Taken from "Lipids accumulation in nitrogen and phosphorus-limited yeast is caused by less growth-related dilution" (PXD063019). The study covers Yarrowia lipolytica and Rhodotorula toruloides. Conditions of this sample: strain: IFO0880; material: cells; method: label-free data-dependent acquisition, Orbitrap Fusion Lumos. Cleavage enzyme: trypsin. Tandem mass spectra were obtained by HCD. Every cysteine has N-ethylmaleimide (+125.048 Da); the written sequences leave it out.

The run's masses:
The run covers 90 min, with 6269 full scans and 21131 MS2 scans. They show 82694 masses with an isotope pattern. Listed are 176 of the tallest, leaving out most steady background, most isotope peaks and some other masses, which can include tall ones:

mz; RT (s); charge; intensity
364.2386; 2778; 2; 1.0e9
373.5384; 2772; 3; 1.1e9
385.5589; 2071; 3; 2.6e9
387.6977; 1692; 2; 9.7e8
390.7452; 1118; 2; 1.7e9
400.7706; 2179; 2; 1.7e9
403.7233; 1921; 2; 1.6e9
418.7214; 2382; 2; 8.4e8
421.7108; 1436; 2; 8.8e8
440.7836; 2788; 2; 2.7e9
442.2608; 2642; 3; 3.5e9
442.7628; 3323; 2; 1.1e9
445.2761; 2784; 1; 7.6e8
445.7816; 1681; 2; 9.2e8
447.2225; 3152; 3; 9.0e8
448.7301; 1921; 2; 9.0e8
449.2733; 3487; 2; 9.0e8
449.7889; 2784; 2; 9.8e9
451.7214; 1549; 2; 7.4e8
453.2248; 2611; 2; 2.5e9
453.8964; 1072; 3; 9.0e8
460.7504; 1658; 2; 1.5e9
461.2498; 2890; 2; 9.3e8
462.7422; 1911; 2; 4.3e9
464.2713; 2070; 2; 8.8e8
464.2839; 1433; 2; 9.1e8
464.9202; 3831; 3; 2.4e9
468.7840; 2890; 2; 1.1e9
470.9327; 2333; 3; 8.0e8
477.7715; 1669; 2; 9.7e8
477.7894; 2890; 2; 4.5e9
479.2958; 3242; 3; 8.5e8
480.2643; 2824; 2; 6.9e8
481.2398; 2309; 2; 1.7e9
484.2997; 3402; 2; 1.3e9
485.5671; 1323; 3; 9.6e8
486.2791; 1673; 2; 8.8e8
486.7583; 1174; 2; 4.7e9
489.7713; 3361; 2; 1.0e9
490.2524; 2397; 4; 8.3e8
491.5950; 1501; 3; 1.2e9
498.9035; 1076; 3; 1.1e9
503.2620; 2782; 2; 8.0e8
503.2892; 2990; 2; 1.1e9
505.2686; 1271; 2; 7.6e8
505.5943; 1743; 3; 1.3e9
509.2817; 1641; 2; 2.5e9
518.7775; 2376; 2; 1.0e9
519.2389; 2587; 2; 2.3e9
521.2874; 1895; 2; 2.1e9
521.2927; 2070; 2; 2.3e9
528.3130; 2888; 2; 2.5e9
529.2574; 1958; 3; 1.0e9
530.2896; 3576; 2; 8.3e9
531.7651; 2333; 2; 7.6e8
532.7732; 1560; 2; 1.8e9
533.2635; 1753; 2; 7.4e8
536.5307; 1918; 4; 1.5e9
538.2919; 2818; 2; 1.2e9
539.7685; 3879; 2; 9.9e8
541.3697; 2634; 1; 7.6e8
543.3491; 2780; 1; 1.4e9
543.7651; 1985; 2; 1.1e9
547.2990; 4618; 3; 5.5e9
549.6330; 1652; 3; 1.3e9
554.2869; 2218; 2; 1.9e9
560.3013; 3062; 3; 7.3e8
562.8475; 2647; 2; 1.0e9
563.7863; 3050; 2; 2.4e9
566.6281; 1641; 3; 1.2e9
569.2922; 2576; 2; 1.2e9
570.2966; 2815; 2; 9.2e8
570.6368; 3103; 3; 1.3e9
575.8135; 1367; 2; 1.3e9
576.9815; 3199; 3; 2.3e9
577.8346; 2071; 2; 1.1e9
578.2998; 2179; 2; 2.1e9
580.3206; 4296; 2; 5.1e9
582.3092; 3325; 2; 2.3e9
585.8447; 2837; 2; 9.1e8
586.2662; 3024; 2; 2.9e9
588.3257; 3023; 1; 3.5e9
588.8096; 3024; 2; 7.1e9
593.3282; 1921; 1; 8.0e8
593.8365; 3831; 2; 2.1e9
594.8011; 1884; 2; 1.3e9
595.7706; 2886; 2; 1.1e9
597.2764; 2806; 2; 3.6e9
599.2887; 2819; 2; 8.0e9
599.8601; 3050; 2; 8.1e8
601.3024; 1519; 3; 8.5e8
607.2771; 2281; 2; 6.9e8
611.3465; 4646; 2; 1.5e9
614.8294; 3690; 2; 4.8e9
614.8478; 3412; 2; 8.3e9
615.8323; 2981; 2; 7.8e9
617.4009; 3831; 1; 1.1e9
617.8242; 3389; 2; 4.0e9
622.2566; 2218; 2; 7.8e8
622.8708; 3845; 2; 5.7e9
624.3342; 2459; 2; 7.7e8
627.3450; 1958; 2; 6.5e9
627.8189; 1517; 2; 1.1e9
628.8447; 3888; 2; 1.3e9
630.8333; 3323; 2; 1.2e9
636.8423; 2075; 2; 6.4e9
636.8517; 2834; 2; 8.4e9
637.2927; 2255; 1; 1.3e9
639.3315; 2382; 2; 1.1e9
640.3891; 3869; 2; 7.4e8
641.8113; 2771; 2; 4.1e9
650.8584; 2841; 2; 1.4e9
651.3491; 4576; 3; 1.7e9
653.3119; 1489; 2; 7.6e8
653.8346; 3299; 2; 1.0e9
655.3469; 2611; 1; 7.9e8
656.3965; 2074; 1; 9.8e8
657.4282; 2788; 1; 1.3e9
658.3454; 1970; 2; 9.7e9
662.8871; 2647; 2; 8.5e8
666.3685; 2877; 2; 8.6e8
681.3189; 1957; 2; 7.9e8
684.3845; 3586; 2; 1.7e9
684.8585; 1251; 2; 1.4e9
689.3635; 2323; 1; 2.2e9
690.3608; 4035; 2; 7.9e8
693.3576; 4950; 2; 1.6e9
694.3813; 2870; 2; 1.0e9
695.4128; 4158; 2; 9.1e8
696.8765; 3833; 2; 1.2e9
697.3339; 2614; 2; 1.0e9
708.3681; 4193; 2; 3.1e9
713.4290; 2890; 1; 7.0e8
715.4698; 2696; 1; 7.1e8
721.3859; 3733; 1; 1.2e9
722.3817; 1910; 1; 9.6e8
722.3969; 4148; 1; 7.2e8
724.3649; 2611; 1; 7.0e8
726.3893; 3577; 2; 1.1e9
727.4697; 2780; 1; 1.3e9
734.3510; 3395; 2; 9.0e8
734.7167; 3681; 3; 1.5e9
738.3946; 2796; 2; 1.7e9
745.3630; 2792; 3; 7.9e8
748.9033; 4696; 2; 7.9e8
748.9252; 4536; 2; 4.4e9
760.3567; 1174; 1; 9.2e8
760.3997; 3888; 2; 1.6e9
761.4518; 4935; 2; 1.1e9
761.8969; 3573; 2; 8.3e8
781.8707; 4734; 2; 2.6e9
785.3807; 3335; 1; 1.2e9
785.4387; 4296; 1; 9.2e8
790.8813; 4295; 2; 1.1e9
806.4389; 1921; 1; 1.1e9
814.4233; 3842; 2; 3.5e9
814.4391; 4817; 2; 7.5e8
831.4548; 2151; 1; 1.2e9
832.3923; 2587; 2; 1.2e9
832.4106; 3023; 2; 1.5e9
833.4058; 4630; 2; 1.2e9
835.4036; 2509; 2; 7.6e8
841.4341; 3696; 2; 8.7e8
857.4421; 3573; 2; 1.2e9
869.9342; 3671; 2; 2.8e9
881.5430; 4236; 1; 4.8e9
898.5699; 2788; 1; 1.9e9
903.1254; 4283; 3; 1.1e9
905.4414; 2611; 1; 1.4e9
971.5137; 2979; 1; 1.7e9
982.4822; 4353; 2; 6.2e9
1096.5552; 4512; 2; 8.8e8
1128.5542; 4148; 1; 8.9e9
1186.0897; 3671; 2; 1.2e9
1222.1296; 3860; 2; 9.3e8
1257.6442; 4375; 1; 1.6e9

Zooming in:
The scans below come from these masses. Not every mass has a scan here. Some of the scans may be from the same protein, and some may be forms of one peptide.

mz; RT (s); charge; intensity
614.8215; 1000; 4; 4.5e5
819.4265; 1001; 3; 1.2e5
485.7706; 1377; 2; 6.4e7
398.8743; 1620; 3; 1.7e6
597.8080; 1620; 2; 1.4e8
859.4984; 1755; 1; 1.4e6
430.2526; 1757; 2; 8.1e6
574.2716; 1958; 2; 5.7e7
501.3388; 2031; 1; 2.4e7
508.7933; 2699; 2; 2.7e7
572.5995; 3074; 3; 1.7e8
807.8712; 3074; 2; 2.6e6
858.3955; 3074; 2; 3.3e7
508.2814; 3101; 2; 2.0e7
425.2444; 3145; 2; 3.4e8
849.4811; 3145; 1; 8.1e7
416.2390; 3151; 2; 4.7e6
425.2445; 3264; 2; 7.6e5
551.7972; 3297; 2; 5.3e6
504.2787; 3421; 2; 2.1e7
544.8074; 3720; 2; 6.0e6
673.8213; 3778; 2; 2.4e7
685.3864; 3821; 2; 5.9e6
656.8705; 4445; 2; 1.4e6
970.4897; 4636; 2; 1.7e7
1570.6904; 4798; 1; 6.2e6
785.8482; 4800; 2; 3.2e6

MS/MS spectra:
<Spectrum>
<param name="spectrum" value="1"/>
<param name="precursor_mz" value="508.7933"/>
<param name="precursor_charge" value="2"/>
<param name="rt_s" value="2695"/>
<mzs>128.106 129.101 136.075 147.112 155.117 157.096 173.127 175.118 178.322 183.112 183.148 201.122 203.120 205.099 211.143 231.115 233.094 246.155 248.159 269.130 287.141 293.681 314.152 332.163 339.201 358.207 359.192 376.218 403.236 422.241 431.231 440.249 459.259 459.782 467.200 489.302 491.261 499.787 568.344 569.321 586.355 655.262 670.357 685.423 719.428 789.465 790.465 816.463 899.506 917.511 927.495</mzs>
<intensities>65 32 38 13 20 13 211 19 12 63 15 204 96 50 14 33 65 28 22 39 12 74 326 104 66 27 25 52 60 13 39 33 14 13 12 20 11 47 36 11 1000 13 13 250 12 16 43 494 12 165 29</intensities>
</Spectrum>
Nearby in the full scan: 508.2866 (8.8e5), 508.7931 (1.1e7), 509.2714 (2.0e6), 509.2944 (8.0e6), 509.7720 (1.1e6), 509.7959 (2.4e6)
Match: VTMVPIQTK - 0.99
Assignments: 129.101 y1-H2O; 147.112 y1; 173.127 a2; 183.112 b2-H2O; 183.148 PI-CO internal; 201.122 b2; 203.120 MV-CO internal; 205.099 TM-CO internal; 211.143 PI internal; 231.115 MV internal; 233.094 TM internal; 248.159 y2; 293.681 y5 2+; 314.152 b3-H2O; 332.163 b3; 339.201 PIQ internal; 358.207 y3-H2O; 359.192 y3-NH3; 376.218 y3; 403.236 a4; 431.231 b4; 440.249 PIQT internal; 459.259 y8 2+; 489.302 y4; 499.787 prec-H2O 2+; 568.344 y5-H2O; 586.355 y5; 685.423 y6; 816.463 y7; 899.506 y8-H2O; 917.511 y8

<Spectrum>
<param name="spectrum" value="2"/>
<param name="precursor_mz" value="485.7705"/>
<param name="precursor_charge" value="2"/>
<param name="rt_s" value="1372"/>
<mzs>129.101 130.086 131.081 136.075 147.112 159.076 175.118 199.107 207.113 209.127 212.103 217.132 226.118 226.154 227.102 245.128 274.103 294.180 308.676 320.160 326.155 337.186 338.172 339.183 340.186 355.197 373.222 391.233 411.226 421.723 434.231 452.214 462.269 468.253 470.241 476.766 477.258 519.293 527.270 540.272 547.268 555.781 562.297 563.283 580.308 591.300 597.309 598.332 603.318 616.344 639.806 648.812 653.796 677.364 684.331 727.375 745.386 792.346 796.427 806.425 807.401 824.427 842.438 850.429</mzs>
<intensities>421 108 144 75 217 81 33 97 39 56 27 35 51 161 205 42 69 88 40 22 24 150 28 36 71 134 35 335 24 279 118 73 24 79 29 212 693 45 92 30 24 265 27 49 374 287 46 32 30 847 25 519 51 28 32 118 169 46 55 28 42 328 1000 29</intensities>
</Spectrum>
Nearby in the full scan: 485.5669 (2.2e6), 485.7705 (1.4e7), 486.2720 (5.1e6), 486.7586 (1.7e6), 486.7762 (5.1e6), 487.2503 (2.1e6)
Match: KPEPGAPFK - 0.99
Assignments: 129.101 y1-H2O; 130.086 y1-NH3; 147.112 y1; 199.107 PE-CO internal; 209.127 b2-NH3; 217.132 PF-CO internal; 226.118 PGA internal; 226.154 b2; 227.102 PE internal; 245.128 PF internal; 294.180 y2; 308.676 y6 2+; 337.186 b3-H2O; 338.172 b3-NH3; 339.183 b7 2+; 355.197 b3; 373.222 y3-H2O; 391.233 y3; 421.723 y8 2+; 452.214 PEPGA internal; 462.269 y4; 470.241 PGAPF internal; 476.766 prec-H2O 2+; 477.258 prec-NH3 2+; 519.293 y5; 562.297 b6-H2O; 563.283 b6-NH3; 580.308 b6; 616.344 y6; 677.364 b7; 727.375 y7-H2O; 745.386 y7; 806.425 b8-H2O; 807.401 b8-NH3; 824.427 b8; 842.438 y8

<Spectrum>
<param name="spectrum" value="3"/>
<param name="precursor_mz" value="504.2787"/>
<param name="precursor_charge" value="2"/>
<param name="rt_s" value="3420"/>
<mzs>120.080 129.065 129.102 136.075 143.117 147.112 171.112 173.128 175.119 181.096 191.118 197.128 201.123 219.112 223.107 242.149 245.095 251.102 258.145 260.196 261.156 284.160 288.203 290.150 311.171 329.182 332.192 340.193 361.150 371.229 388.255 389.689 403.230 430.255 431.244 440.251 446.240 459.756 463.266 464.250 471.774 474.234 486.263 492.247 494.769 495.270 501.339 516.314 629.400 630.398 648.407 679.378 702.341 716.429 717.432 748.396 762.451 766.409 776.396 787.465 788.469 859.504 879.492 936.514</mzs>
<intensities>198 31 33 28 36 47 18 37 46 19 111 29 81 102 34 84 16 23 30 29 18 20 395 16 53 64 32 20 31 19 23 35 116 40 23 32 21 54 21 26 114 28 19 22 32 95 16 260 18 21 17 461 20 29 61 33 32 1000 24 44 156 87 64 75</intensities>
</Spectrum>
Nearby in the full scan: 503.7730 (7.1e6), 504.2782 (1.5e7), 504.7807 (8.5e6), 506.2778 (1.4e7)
Match: AGLSYIDIR - 0.99
Assignments: 129.065 b2; 136.075 Y immonium; 143.117 GL-CO internal; 171.112 GL internal; 173.128 LS-CO internal; 175.119 y1; 201.123 LS internal; 223.107 SY-CO internal; 242.149 b3; 251.102 SY internal; 258.145 GLS internal; 288.203 y2; 311.171 b4-H2O; 329.182 b4; 340.193 y5 2+; 403.230 y3; 431.244 y7-H2O 2+; 440.251 y7 2+; 459.756 y8-H2O 2+; 464.250 a5; 474.234 b5-H2O; 492.247 b5; 495.270 prec-H2O 2+; 516.314 y4; 679.378 y5; 702.341 b7-H2O; 748.396 y6-H2O; 766.409 y6; 879.492 y7; 936.514 y8

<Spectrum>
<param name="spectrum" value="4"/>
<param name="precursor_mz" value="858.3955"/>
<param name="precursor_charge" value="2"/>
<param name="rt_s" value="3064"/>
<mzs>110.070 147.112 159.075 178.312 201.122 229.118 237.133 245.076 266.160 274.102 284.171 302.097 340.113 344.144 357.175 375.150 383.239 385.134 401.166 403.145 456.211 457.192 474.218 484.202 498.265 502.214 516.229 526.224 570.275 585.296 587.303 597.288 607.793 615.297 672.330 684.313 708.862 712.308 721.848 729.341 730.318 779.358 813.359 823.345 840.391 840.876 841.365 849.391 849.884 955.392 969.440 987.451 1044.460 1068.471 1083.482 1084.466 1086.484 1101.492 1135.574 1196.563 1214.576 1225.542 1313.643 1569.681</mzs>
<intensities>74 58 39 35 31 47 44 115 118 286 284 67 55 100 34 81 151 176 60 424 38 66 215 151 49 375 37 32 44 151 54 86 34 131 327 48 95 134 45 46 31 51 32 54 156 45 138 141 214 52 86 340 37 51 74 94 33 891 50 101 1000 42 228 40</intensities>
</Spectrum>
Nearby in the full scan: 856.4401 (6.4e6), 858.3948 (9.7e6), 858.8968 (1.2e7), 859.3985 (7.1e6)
Match: TGDEVLNEWSSDVHK - 0.99
Assignments: 110.070 H immonium; 147.112 y1; 159.075 b2; 201.122 EV-CO internal; 229.118 EV internal; 237.133 VH internal; 245.076 DE internal; 266.160 y2-H2O; 274.102 b3; 284.171 y2; 302.097 GDE internal; 344.144 DEV internal; 357.175 LNE internal; 375.150 a4; 383.239 y3; 385.134 b4-H2O; 401.166 GDEV internal; 403.145 b4; 474.218 a5; 484.202 b5-H2O; 498.265 y4; 502.214 b5; 585.296 y5; 587.303 a6; 597.288 b6-H2O; 607.793 y10 2+; 615.297 b6; 672.330 y6; 712.308 b7-NH3; 721.848 y12 2+; 729.341 b7; 779.358 y13 2+; 840.391 y7-H2O; 849.391 prec-H2O 2+; 849.884 prec-NH3 2+; 969.440 y8-H2O; 987.451 y8; 1044.460 b9; 1083.482 y9-H2O; 1084.466 y9-NH3; 1101.492 y9; 1196.563 y10-H2O; 1214.576 y10; 1313.643 y11; 1569.681 b14

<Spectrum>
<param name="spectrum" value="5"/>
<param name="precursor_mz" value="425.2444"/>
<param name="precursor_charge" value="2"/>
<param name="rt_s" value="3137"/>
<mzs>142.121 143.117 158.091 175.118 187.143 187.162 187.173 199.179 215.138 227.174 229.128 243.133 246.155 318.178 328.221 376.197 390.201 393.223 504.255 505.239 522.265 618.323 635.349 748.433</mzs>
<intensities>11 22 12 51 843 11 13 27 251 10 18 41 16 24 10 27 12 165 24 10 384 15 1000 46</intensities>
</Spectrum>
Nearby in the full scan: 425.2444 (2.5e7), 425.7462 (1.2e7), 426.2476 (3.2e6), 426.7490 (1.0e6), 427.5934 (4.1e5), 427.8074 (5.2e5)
Match: TLIEFAR - 0.99
Assignments: 158.091 y1-NH3; 175.118 y1; 187.143 a2; 199.179 LI-CO internal; 215.138 b2; 227.174 LI internal; 229.128 y2-NH3; 243.133 IE internal; 246.155 y2; 318.178 y5 2+; 328.221 b3; 376.197 y3-NH3; 390.201 IEF internal; 393.223 y3; 504.255 y4-H2O; 505.239 y4-NH3; 522.265 y4; 618.323 y5-NH3; 635.349 y5; 748.433 y6

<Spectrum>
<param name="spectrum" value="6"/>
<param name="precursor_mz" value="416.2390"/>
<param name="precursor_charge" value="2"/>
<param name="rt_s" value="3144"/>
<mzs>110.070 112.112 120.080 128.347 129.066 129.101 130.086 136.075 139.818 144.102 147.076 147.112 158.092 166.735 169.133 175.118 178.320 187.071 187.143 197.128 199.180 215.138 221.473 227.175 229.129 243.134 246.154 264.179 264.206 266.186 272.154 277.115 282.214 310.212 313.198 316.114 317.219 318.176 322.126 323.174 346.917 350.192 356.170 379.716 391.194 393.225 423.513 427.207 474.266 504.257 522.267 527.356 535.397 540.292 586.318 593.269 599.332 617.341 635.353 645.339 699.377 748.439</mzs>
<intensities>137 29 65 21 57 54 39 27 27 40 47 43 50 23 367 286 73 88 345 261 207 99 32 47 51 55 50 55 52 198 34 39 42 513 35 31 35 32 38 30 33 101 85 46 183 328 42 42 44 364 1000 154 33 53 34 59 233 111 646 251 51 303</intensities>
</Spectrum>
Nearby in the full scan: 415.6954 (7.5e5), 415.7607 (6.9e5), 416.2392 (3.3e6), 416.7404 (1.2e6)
Against scan 5, this peptide measures about 18.01 Da lighter. Shared peaks include scan 5's y1, y2, y3, y4, y5, y5 2+ and y6. Shifted by that mass: that scan's b2 to 197.128, b3 to 310.212.
Match: T[-18.0106]LIEFAR - 0.90
Assignments: 120.080 F immonium; 158.092 y1-NH3; 169.133 a2; 175.118 y1; 197.128 b2; 199.180 LI-CO internal; 215.138 IE-CO internal; 227.175 LI internal; 229.129 y2-NH3; 243.134 IE internal; 246.154 y2; 277.115 EF internal; 282.214 a3; 310.212 b3; 318.176 y5 2+; 393.225 y3; 504.257 y4-H2O; 522.267 y4; 586.318 b5; 617.341 y5-H2O; 635.353 y5; 748.439 y6

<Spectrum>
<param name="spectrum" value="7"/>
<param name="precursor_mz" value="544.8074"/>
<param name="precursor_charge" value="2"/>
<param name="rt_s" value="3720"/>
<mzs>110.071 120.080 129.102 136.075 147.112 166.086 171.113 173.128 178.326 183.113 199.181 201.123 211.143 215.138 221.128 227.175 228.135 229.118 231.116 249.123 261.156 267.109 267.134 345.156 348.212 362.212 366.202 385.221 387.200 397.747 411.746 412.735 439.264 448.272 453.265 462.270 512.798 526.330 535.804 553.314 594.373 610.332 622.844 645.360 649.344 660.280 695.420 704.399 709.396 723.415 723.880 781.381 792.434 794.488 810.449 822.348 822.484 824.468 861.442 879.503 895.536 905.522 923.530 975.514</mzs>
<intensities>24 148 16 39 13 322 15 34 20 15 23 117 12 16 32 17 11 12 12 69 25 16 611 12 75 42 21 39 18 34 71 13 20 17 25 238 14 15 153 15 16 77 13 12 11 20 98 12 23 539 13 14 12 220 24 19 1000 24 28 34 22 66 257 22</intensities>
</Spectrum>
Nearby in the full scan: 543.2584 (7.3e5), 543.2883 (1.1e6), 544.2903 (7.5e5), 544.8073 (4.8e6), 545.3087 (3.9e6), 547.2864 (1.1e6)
Match: IDRPAGIVTF - 0.99
Assignments: 120.080 F immonium; 166.086 y1; 171.113 GI internal; 201.123 a2; 229.118 b2; 249.123 y2-H2O; 267.134 y2; 362.212 b7 2+; 366.202 y3; 385.221 b3; 411.746 b8 2+; 453.265 b9-H2O 2+; 462.270 b9 2+; 535.804 prec-H2O 2+; 553.314 b5; 610.332 b6; 695.420 a7; 704.399 y7; 723.415 b7; 794.488 a8; 822.484 b8; 895.536 a9; 905.522 b9-H2O; 923.530 b9

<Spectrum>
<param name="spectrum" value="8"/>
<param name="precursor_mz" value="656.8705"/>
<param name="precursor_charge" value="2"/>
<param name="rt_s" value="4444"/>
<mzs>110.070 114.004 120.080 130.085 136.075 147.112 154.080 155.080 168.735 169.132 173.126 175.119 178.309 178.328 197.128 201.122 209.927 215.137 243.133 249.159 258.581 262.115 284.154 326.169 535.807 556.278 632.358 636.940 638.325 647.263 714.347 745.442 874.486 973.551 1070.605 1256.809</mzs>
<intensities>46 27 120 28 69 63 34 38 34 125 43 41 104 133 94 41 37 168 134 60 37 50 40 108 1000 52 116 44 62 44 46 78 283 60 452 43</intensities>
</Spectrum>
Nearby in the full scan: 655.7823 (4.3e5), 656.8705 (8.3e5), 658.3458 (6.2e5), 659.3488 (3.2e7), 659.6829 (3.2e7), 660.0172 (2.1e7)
Match: LEPVEISLLGDK - 0.99
Assignments: 130.085 y1-NH3; 147.112 y1; 169.132 PV-CO internal; 173.126 IS-CO internal; 197.128 PV internal; 201.122 IS internal; 215.137 a2; 243.133 b2; 326.169 EPV internal; 535.807 y10 2+; 632.358 y6; 745.442 y7; 874.486 y8; 973.551 y9; 1070.605 y10

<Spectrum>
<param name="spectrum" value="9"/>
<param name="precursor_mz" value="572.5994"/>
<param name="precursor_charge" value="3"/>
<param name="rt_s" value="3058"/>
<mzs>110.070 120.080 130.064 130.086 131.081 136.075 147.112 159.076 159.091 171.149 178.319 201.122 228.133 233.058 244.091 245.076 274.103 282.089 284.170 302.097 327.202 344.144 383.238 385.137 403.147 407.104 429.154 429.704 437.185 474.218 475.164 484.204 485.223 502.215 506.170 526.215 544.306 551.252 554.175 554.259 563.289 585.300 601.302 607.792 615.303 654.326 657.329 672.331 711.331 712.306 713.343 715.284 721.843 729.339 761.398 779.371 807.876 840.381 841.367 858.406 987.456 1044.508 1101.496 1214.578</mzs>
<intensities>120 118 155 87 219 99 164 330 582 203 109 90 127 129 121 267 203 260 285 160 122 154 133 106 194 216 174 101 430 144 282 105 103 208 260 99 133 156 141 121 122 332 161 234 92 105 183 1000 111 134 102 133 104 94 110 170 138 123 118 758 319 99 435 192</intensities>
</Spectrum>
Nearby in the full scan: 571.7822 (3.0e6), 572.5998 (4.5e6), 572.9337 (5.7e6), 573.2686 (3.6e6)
Same neutral mass as scan 4, in a different charge state and at about the same time. Shared peaks include scan 4's y5, y6, y8, y9, y10, y10 2+, y12 2+ and y13 2+.
Match: TGDEVLNEWSSDVHK - 0.99
Assignments: 110.070 H immonium; 130.086 y1-NH3; 131.081 a2; 147.112 y1; 159.076 b2; 159.091 W immonium; 228.133 LN internal; 244.091 NE internal; 245.076 DE internal; 274.103 b3; 284.170 y2; 302.097 GDE internal; 327.202 VLN internal; 344.144 DEV internal; 383.238 y3; 385.137 b4-H2O; 403.147 b4; 429.704 y7 2+; 474.218 a5; 484.204 b5-H2O; 485.223 y8-H2O 2+; 502.215 b5; 551.252 y9 2+; 585.300 y5; 607.792 y10 2+; 615.303 b6; 654.326 y6-H2O; 657.329 y11 2+; 672.331 y6; 711.331 b7-H2O; 712.306 b7-NH3; 713.343 y12-NH3 2+; 721.843 y12 2+; 729.339 b7; 779.371 y13 2+; 807.876 y14 2+; 840.381 b8-H2O; 841.367 b8-NH3; 858.406 y7; 987.456 y8; 1101.496 y9; 1214.578 y10

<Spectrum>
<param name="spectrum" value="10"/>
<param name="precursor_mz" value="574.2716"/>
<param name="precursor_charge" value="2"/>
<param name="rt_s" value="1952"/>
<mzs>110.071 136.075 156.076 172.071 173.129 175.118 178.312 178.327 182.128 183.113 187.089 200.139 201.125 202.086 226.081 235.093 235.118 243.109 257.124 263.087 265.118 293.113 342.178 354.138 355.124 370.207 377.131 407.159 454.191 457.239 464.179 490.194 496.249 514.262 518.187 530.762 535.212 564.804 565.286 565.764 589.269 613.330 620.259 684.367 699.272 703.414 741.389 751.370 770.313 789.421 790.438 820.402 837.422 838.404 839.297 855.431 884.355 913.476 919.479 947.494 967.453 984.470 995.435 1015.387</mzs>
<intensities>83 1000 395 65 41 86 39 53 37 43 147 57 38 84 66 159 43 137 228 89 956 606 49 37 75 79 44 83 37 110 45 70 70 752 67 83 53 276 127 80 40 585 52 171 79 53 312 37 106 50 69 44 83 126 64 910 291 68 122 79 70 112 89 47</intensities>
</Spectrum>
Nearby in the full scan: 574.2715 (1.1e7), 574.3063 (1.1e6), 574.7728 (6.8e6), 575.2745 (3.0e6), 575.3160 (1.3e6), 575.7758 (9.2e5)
Match: YENGAVGSLTH - 0.99
Assignments: 110.071 H immonium; 136.075 Y immonium; 156.076 y1; 172.071 NG internal; 173.129 SL-CO internal; 183.113 SL-H2O internal; 201.125 SL internal; 243.109 NGA internal; 257.124 y2; 265.118 a2; 293.113 b2; 342.178 NGAV internal; 370.207 y3; 407.159 b3; 457.239 y4; 464.179 b4; 496.249 y5-H2O; 514.262 y5; 518.187 b5-NH3; 535.212 b5; 565.764 prec-NH3 2+; 613.330 y6; 684.367 y7; 741.389 y8; 837.422 y9-H2O; 838.404 y9-NH3; 855.431 y9; 967.453 y10-NH3; 984.470 y10

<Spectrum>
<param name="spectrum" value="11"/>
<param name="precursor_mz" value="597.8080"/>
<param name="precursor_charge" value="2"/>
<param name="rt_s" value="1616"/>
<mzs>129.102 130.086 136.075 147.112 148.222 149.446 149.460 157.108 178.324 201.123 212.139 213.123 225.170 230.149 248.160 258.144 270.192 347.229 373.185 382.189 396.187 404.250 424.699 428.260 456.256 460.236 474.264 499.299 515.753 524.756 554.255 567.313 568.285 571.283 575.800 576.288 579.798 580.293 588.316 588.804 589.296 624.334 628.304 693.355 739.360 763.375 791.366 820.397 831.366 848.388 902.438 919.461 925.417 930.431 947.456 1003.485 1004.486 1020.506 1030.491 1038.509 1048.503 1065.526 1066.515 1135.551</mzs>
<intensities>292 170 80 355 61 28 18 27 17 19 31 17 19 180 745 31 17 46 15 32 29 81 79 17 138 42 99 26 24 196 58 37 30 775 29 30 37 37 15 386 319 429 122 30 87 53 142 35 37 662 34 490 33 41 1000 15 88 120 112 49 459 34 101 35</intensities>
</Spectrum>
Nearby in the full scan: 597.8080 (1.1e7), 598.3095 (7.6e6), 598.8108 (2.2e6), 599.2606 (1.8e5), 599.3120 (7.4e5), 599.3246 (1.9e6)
Match: RLGEN[+0.9840]GYGVTK - 0.99
Assignments: 129.102 y1-H2O; 130.086 y1-NH3; 136.075 Y immonium; 147.112 y1; 201.123 VT internal; 230.149 y2-H2O; 248.160 y2; 258.144 GVT internal; 270.192 b2; 347.229 y3; 396.187 b7 2+; 404.250 y4; 424.699 b8 2+; 428.260 a4; 456.256 b4; 515.753 b10-H2O 2+; 524.756 b10 2+; 554.255 b5-NH3; 567.313 y5; 571.283 b5; 588.804 prec-H2O 2+; 589.296 prec-NH3 2+; 624.334 y6; 628.304 b6; 739.360 y7; 763.375 a7; 791.366 b7; 820.397 a8; 831.366 b8-NH3; 848.388 b8; 919.461 a9; 925.417 y9; 930.431 b9-NH3; 947.456 b9; 1020.506 y10-H2O; 1030.491 b10-H2O; 1038.509 y10; 1048.503 b10

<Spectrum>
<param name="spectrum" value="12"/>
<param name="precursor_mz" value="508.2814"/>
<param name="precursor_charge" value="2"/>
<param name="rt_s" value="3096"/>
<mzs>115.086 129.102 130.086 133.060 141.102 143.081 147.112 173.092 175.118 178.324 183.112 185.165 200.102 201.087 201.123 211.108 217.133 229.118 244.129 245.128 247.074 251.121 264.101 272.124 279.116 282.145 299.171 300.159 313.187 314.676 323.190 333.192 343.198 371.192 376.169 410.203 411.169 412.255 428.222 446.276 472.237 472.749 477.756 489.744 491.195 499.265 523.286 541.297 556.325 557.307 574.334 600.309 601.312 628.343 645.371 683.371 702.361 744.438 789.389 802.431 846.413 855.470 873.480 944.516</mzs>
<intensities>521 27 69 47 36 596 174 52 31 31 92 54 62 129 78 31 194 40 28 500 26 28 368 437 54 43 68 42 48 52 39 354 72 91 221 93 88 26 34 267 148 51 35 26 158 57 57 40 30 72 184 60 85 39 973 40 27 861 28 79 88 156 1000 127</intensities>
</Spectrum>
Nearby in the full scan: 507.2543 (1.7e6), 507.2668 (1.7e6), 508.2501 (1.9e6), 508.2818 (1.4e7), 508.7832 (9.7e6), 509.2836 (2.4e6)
Match: AAEVAQLWK - 0.99
Assignments: 115.086 a2; 129.102 y1-H2O; 130.086 y1-NH3; 143.081 b2; 147.112 y1; 173.092 AE-CO internal; 200.102 AQ internal; 201.087 AE internal; 201.123 EV-CO internal; 211.108 EV-H2O internal; 229.118 EV internal; 244.129 a3; 272.124 b3; 299.171 VAQ internal; 313.187 AQL internal; 314.676 y5-NH3 2+; 323.190 y5 2+; 333.192 y2; 343.198 a4; 371.192 b4; 412.255 VAQL internal; 446.276 y3; 499.265 AQLW internal; 556.325 y4-H2O; 557.307 y4-NH3; 574.334 y4; 628.343 y5-NH3; 645.371 y5; 683.371 b7; 744.438 y6; 855.470 y7-H2O; 873.480 y7; 944.516 y8

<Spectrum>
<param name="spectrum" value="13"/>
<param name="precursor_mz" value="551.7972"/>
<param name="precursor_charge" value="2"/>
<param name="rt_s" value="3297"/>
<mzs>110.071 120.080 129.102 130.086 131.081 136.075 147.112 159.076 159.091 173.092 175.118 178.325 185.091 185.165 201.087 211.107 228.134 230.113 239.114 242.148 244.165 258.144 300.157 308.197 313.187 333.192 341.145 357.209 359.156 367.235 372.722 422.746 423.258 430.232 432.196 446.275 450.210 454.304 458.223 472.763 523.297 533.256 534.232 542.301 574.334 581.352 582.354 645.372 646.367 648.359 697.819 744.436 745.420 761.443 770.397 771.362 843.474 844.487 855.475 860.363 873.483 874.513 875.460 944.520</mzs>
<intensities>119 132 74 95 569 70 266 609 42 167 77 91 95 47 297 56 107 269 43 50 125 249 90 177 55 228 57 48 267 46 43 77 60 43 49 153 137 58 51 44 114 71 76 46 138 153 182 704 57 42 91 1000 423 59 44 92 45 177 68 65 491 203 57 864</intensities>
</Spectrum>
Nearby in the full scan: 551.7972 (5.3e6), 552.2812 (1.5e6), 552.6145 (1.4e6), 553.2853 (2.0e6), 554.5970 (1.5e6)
Compared with scan 12, the neutral mass is about 87.03 Da heavier. Shared peaks include scan 12's y1, y2, y3, y4, y5, y6, y7 and y8. Shifted by that mass: that scan's b2 to 230.113 (b3 here), b3 to 359.156 (b4 here), b4 to 458.223 (b5 here), b7 to 770.397 (b8 here).
Match: SAAEVAQLWK - 0.99
Assignments: 129.102 y1-H2O; 130.086 y1-NH3; 131.081 a2; 147.112 y1; 159.076 b2; 159.091 W immonium; 173.092 AE-CO internal; 201.087 AE internal; 230.113 b3; 242.148 QL internal; 300.157 AEV internal; 313.187 AQL internal; 333.192 y2; 341.145 b4-H2O; 359.156 b4; 372.722 y6 2+; 430.232 a5; 446.275 y3; 458.223 b5; 472.763 y8 2+; 574.334 y4; 645.372 y5; 744.436 y6; 770.397 b8; 855.475 y7-H2O; 873.483 y7; 944.520 y8

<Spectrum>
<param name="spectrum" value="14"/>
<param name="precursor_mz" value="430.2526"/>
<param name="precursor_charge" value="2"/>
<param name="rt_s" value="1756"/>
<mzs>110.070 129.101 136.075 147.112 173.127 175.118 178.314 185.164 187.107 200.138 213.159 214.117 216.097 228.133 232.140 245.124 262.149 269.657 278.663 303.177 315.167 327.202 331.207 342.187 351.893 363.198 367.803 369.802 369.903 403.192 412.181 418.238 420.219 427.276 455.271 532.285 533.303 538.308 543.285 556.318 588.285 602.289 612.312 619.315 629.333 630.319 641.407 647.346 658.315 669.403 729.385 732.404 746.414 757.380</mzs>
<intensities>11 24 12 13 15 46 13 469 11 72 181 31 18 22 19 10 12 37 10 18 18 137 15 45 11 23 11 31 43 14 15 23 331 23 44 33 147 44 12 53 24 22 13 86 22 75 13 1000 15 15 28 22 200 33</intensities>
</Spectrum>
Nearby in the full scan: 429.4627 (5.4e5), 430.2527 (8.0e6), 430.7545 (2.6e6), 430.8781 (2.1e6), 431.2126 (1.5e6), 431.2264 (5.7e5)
Match: IVNIGTSR - 0.99
Assignments: 175.118 y1; 185.164 a2; 200.138 NI-CO internal; 213.159 b2; 214.117 VN internal; 228.133 NI internal; 245.124 y2-NH3; 262.149 y2; 315.167 y6-H2O 2+; 327.202 b3; 363.198 y3; 403.192 y4-NH3; 420.219 y4; 533.303 y5; 629.333 y6-H2O; 630.319 y6-NH3; 647.346 y6; 729.385 y7-NH3; 746.414 y7
Likely interfering peptide: RANITISNSVGR [z=3] - 232.140 y2; 331.207 y3; 342.187 b3; 418.238 y4; 455.271 b4; 532.285 y5; 556.318 b5; 619.315 y6; 669.403 b6

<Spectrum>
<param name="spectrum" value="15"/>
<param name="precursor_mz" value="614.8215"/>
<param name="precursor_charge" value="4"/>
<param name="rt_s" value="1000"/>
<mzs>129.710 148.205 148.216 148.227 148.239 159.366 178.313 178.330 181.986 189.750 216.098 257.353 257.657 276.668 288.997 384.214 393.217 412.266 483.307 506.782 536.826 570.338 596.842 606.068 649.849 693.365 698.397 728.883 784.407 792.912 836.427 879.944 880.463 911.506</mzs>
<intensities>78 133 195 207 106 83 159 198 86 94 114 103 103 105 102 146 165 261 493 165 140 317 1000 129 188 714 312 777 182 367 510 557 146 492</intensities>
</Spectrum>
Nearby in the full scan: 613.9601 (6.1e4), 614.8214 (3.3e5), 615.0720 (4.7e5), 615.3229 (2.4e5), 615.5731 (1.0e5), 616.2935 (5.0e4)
Match: RALAASQSSQASSQATPSQQRPAK - 0.90
Assignments: 216.098 SQ internal; 276.668 b6-H2O 2+; 384.214 b8-H2O 2+; 393.217 b8 2+; 412.266 b4; 483.307 b5; 506.782 y9 2+; 570.338 b6; 649.849 y12 2+; 693.365 y13 2+; 698.397 b7; 728.883 y14 2+; 792.912 y15 2+; 836.427 y16 2+; 879.944 y17 2+; 911.506 y8

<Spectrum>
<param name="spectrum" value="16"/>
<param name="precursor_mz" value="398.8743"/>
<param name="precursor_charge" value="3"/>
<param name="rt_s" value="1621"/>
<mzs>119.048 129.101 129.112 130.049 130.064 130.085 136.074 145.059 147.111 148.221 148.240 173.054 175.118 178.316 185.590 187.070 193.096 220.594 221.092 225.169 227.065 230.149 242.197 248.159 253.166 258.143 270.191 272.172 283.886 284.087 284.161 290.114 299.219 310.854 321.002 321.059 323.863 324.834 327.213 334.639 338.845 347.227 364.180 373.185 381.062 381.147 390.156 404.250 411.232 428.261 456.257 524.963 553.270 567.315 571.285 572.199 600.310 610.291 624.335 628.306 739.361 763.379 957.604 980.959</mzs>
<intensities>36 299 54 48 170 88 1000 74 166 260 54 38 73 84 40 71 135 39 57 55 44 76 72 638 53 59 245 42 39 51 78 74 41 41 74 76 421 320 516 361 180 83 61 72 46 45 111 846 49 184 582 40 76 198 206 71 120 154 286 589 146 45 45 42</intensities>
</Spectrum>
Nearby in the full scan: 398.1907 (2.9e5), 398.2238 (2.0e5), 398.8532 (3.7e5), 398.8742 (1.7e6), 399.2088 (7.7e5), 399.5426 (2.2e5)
The same neutral mass as scan 11, at another charge and at about the same time. Recurring here: that scan's b6, y1, y2, y3, y4, y5, y6 and y7.
Match: RLGEN[+0.9840]GYGVTK - 0.99
Assignments: 129.101 y1-H2O; 129.112 a1; 130.085 y1-NH3; 136.074 Y immonium; 145.059 N[+0.9840]G-CO internal; 147.111 y1; 173.054 N[+0.9840]G internal; 187.070 GE internal; 193.096 GY-CO internal; 221.092 GY internal; 230.149 y2-H2O; 242.197 a2; 248.159 y2; 253.166 b2-NH3; 258.143 GVT internal; 270.191 b2; 284.161 y5 2+; 299.219 a3; 327.213 b3; 347.227 y3; 404.250 y4; 428.261 a4; 456.257 b4; 553.270 b5-H2O; 567.315 y5; 571.285 b5; 600.310 a6; 610.291 b6-H2O; 624.335 y6; 628.306 b6; 739.361 y7

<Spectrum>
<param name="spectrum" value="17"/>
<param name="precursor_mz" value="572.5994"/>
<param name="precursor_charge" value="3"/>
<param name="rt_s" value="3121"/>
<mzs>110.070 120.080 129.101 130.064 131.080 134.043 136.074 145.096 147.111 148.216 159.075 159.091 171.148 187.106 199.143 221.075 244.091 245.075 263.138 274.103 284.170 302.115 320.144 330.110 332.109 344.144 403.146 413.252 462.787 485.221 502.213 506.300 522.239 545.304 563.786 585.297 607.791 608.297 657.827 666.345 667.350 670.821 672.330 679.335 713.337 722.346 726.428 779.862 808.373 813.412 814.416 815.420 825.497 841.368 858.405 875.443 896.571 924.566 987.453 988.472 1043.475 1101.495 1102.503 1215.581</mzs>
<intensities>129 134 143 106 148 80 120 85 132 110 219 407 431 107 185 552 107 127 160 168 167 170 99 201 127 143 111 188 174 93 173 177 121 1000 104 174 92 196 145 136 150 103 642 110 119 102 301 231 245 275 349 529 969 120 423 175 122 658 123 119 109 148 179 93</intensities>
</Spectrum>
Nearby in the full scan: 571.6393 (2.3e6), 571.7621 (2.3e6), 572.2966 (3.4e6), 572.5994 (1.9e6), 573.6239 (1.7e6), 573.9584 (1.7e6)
The same precursor as scan 9. The peaks in common include that scan's y1, y2, y5, y6, y7, y8, y9 and y10 2+.
Match: TGDEVLNEWSSDVHK - 0.99
Assignments: 110.070 H immonium; 129.101 y1-H2O; 131.080 a2; 147.111 y1; 159.075 b2; 159.091 W immonium; 274.103 b3; 284.170 y2; 344.144 DEV internal; 403.146 b4; 485.221 y8-H2O 2+; 502.213 b5; 585.297 y5; 607.791 y10 2+; 672.330 y6; 713.337 y12-NH3 2+; 841.368 b8-NH3; 858.405 y7; 987.453 y8; 1101.495 y9; 1102.503 y9 13C

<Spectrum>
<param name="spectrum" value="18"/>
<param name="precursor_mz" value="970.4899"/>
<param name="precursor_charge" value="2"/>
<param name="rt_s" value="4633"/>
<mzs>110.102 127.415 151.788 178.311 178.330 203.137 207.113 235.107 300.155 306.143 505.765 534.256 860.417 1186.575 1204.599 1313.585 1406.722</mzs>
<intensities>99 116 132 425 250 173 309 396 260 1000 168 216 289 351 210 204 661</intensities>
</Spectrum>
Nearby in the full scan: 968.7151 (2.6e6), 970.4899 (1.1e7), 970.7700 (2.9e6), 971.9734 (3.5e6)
Match: SFAIDPLDSPHSAAVGATLA - 0.60; another sequence or form - 0.40
Assignments: 203.137 y2; 207.113 a2; 235.107 b2; 300.155 AID internal; 306.143 b3; 534.256 b5; 860.417 b18-H2O 2+; 1406.722 y15

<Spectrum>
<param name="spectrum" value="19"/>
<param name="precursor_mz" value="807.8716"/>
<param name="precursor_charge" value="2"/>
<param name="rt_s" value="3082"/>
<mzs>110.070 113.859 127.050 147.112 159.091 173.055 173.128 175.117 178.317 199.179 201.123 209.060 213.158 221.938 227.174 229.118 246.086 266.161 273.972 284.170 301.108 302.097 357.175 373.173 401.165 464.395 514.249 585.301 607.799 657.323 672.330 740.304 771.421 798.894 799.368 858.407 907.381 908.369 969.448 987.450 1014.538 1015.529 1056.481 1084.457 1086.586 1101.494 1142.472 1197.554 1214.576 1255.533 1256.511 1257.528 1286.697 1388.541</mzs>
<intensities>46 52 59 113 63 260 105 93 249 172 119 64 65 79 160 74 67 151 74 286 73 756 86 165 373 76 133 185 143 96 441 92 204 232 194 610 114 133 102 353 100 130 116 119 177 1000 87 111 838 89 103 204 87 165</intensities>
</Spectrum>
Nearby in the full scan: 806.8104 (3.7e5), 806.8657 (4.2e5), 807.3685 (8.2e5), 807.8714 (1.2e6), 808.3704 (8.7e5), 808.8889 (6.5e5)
Against scan 9, this peptide measures about 101.05 Da lighter. The two peak together, so the shorter may have broken off the longer in the ion source. Recurring here: scan 9's y5, y6, y7, y8, y9, y10, y10 2+ and y11 2+. Moved by the same mass: scan 9's b3 to 173.055 (b2 here), b4 to 302.097 (b3 here), b5 to 401.165 (b4 here), b6 to 514.249 (b5 here).
Match: GDEVLNEWSSDVHK - 0.99
Assignments: 110.070 H immonium; 147.112 y1; 159.091 W immonium; 173.055 b2; 201.123 EV-CO internal; 213.158 VL internal; 229.118 EV internal; 266.161 y2-H2O; 284.170 y2; 302.097 b3; 357.175 LNE internal; 373.173 a4; 401.165 b4; 514.249 b5; 585.301 y5; 607.799 y10 2+; 657.323 y11 2+; 672.330 y6; 740.304 b7-NH3; 858.407 y7; 969.448 y8-H2O; 987.450 y8; 1084.457 y9-NH3; 1101.494 y9; 1197.554 y10-NH3; 1214.576 y10

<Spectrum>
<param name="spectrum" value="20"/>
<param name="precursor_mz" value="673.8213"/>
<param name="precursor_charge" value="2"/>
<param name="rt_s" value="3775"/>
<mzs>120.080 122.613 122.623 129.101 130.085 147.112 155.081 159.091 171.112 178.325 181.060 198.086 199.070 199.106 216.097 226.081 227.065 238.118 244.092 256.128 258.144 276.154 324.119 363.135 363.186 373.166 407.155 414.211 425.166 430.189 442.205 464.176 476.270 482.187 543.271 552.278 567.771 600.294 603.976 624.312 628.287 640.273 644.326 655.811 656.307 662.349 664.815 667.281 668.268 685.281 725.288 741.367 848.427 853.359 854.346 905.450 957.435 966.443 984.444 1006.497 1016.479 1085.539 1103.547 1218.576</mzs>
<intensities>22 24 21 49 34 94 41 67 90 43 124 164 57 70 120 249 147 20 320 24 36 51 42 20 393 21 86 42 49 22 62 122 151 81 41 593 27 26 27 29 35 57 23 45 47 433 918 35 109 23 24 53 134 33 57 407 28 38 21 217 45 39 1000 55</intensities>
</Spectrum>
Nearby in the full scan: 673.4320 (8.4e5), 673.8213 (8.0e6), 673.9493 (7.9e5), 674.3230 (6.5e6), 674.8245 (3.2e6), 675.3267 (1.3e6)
Match: QDPTGWWISEK - 0.99
Assignments: 129.101 y1-H2O; 130.085 y1-NH3; 147.112 y1; 159.091 W immonium; 171.112 PT-CO internal; 199.106 PT internal; 216.097 a2; 226.081 b2-H2O; 227.065 b2-NH3; 238.118 PTG-H2O internal; 244.092 b2; 256.128 PTG internal; 258.144 y2-H2O; 276.154 y2; 324.119 b3-NH3; 363.186 y3; 373.166 WW internal; 425.166 b4-NH3; 430.189 GWW internal; 442.205 PTGW internal; 476.270 y4; 482.187 b5-NH3; 543.271 y9-H2O 2+; 552.278 y9 2+; 628.287 PTGWW internal; 662.349 y5; 664.815 prec-H2O 2+; 667.281 b6-H2O; 668.268 b6-NH3; 741.367 PTGWWI internal; 848.427 y6; 853.359 b7-H2O; 854.346 b7-NH3; 905.450 y7; 966.443 b8-H2O; 1006.497 y8; 1085.539 y9-H2O; 1103.547 y9; 1218.576 y10

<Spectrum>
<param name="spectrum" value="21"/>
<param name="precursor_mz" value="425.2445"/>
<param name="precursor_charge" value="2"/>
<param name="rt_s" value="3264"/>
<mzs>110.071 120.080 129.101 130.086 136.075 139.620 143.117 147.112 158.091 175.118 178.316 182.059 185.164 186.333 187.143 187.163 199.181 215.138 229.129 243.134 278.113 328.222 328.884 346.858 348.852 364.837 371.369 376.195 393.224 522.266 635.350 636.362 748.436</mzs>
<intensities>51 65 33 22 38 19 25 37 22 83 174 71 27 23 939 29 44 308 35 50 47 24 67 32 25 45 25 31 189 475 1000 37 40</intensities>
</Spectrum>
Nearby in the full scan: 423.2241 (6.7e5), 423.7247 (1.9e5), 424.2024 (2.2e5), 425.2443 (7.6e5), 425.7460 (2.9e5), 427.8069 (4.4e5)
Same precursor as scan 5, but 2 min later. The peaks in common include scan 5's b2, b3, y1, y3, y4, y5 and y6.
Match: TLIEFAR - 0.98
Assignments: 120.080 F immonium; 158.091 y1-NH3; 175.118 y1; 187.143 a2; 215.138 b2; 229.129 y2-NH3; 243.134 IE internal; 328.222 b3; 376.195 y3-NH3; 393.224 y3; 522.266 y4; 635.350 y5; 748.436 y6

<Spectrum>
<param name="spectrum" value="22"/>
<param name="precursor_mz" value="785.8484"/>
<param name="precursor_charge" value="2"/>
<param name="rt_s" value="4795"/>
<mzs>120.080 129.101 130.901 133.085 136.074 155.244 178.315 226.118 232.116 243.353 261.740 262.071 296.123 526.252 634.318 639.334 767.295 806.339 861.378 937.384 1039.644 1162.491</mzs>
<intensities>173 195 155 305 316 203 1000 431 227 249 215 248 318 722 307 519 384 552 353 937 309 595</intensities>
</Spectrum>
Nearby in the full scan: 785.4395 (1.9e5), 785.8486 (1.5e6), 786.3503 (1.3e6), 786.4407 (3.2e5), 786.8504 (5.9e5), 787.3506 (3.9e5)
Match: MPLDEGYMPQINY - 0.85; another sequence or form - 0.15
Assignments: 136.074 Y immonium; 296.123 y2; 634.318 y5; 806.339 b7; 937.384 b8; 1162.491 b10

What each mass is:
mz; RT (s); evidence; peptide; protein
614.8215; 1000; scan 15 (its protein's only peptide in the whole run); RALAASQSSQASSQATPSQQRPAK; Uncharacterized protein (A0A0K3C8W4) (rests on one peptide)
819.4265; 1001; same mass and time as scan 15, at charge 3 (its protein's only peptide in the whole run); RALAASQSSQASSQATPSQQRPAK; Uncharacterized protein (A0A0K3C8W4) (rests on one peptide)
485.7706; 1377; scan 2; KPEPGAPFK; NAD dependent oxidoreductase (A0A511KGB8)
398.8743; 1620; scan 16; RLGEN[+0.9840]GYGVTK; Ribosomal protein S2, flavodoxin-like domain-containing protein (A0A2T0AFW5)
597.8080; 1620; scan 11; RLGEN[+0.9840]GYGVTK; Ribosomal protein S2, flavodoxin-like domain-containing protein (A0A2T0AFW5)
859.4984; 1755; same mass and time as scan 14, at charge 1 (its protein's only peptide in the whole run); IVNIGTSR; BY PROTMAP: gi|472583619|gb|EMS21252.1| pre-mRNA-splicing factor ini1 [Rhodosporidium toruloides NP11] gi|647396979|emb|CDR39746.1| RHTO0S04e08570g1_1 [Rhodosporidium toruloides] (A0A0K3C6J3) (rests on one peptide)
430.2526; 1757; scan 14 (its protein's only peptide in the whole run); IVNIGTSR; BY PROTMAP: gi|472583619|gb|EMS21252.1| pre-mRNA-splicing factor ini1 [Rhodosporidium toruloides NP11] gi|647396979|emb|CDR39746.1| RHTO0S04e08570g1_1 [Rhodosporidium toruloides] (A0A0K3C6J3) (rests on one peptide)
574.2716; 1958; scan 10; YENGAVGSLTH; NAD dependent oxidoreductase (A0A511KGB8)
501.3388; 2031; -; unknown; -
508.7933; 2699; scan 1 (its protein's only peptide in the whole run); VTMVPIQTK; BY PROTMAP: gi|472585171|gb|EMS22737.1| xaa-pro aminopeptidase [Rhodosporidium toruloides NP11] gi|647400063|emb|CDR45168.1| RHTO0S10e05952g1_1 [Rhodosporidium toruloides] (A0A0K3CFN2) (rests on one peptide)
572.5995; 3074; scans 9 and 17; TGDEVLNEWSSDVHK; BY PROTMAP: gi|472580858|gb|EMS18625.1| 26S proteasome regulatory subunit N5 [Rhodosporidium toruloides NP11] gi|647403496|emb|CDR49610.1| RHTO0S28e01618g1_1 [Rhodosporidium toruloides] (A0A0K3CE45)
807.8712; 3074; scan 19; GDEVLNEWSSDVHK; BY PROTMAP: gi|472580858|gb|EMS18625.1| 26S proteasome regulatory subunit N5 [Rhodosporidium toruloides NP11] gi|647403496|emb|CDR49610.1| RHTO0S28e01618g1_1 [Rhodosporidium toruloides] (A0A0K3CE45)
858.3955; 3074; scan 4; TGDEVLNEWSSDVHK; BY PROTMAP: gi|472580858|gb|EMS18625.1| 26S proteasome regulatory subunit N5 [Rhodosporidium toruloides NP11] gi|647403496|emb|CDR49610.1| RHTO0S28e01618g1_1 [Rhodosporidium toruloides] (A0A0K3CE45)
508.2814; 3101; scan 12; AAEVAQLWK; Cytosol aminopeptidase family, catalytic domain-domain containing protein (A0A2T0AFA6)
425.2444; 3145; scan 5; TLIEFAR; Cytosol aminopeptidase family, catalytic domain-domain containing protein (A0A2T0AFA6)
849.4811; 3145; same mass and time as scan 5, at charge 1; TLIEFAR; Cytosol aminopeptidase family, catalytic domain-domain containing protein (A0A2T0AFA6)
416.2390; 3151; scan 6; T[-18.0106]LIEFAR; Cytosol aminopeptidase family, catalytic domain-domain containing protein (A0A2T0AFA6)
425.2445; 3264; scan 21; TLIEFAR; Cytosol aminopeptidase family, catalytic domain-domain containing protein (A0A2T0AFA6)
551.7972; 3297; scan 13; SAAEVAQLWK; Cytosol aminopeptidase family, catalytic domain-domain containing protein (A0A2T0AFA6)
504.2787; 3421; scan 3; AGLSYIDIR; Ribosomal protein S2, flavodoxin-like domain-containing protein (A0A2T0AFW5)
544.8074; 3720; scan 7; IDRPAGIVTF; BY PROTMAP: gi|472580858|gb|EMS18625.1| 26S proteasome regulatory subunit N5 [Rhodosporidium toruloides NP11] gi|647403496|emb|CDR49610.1| RHTO0S28e01618g1_1 [Rhodosporidium toruloides] (A0A0K3CE45)
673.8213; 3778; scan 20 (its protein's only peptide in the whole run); QDPTGWWISEK; BY PROTMAP: gi|472583956|gb|EMS21572.1| DNA ligase [Rhodosporidium toruloides NP11] (A0A0K3CFC3) (rests on one peptide)
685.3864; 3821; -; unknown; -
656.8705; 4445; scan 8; LEPVEISLLGDK; Cytosol aminopeptidase family, catalytic domain-domain containing protein (A0A2T0AFA6)
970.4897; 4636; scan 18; SFAIDPLDSPHSAAVGATLA (uncertain); Cytosol aminopeptidase family, catalytic domain-domain containing protein (A0A2T0AFA6), if the peptide is right
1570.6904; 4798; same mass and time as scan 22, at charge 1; MPLDEGYMPQINY; Cytosol aminopeptidase family, catalytic domain-domain containing protein (A0A2T0AFA6)
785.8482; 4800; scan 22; MPLDEGYMPQINY; Cytosol aminopeptidase family, catalytic domain-domain containing protein (A0A2T0AFA6)

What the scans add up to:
- Scans 2 and 10: 2 peptides of NAD dependent oxidoreductase (Rt10032_c08g3437, A0A511KGB8). These scans cover residues 35-43 and 308-318 of its 439 residues.
- Scans 3, 11 and 16: 2 peptides of Ribosomal protein S2, flavodoxin-like domain-containing protein (AAT19DRAFT_12319, A0A2T0AFW5). These scans cover residues 138-146 and 188-198 of its 384 residues.
- Scans 4, 7, 9, 17 and 19: 3 peptides of BY PROTMAP: gi|472580858|gb|EMS18625.1| 26S proteasome regulatory subunit N5 [Rhodosporidium toruloides NP11] gi|647403496|emb|CDR49610.1| RHTO0S28e01618g1_1 [Rhodosporidium toruloides] (FGENESH: predicted gene_5.201, A0A0K3CE45). These scans cover residues 408-417 and 422-436 of its 465 residues.
- Scans 5, 6, 8, 12, 13, 21 and 22: 5 peptides of Cytosol aminopeptidase family, catalytic domain-domain containing protein (AAT19DRAFT_12096, A0A2T0AFA6). These scans cover residues 43-52, 152-163, 428-440 and 515-521 of its 526 residues. Scan 18 may belong here too.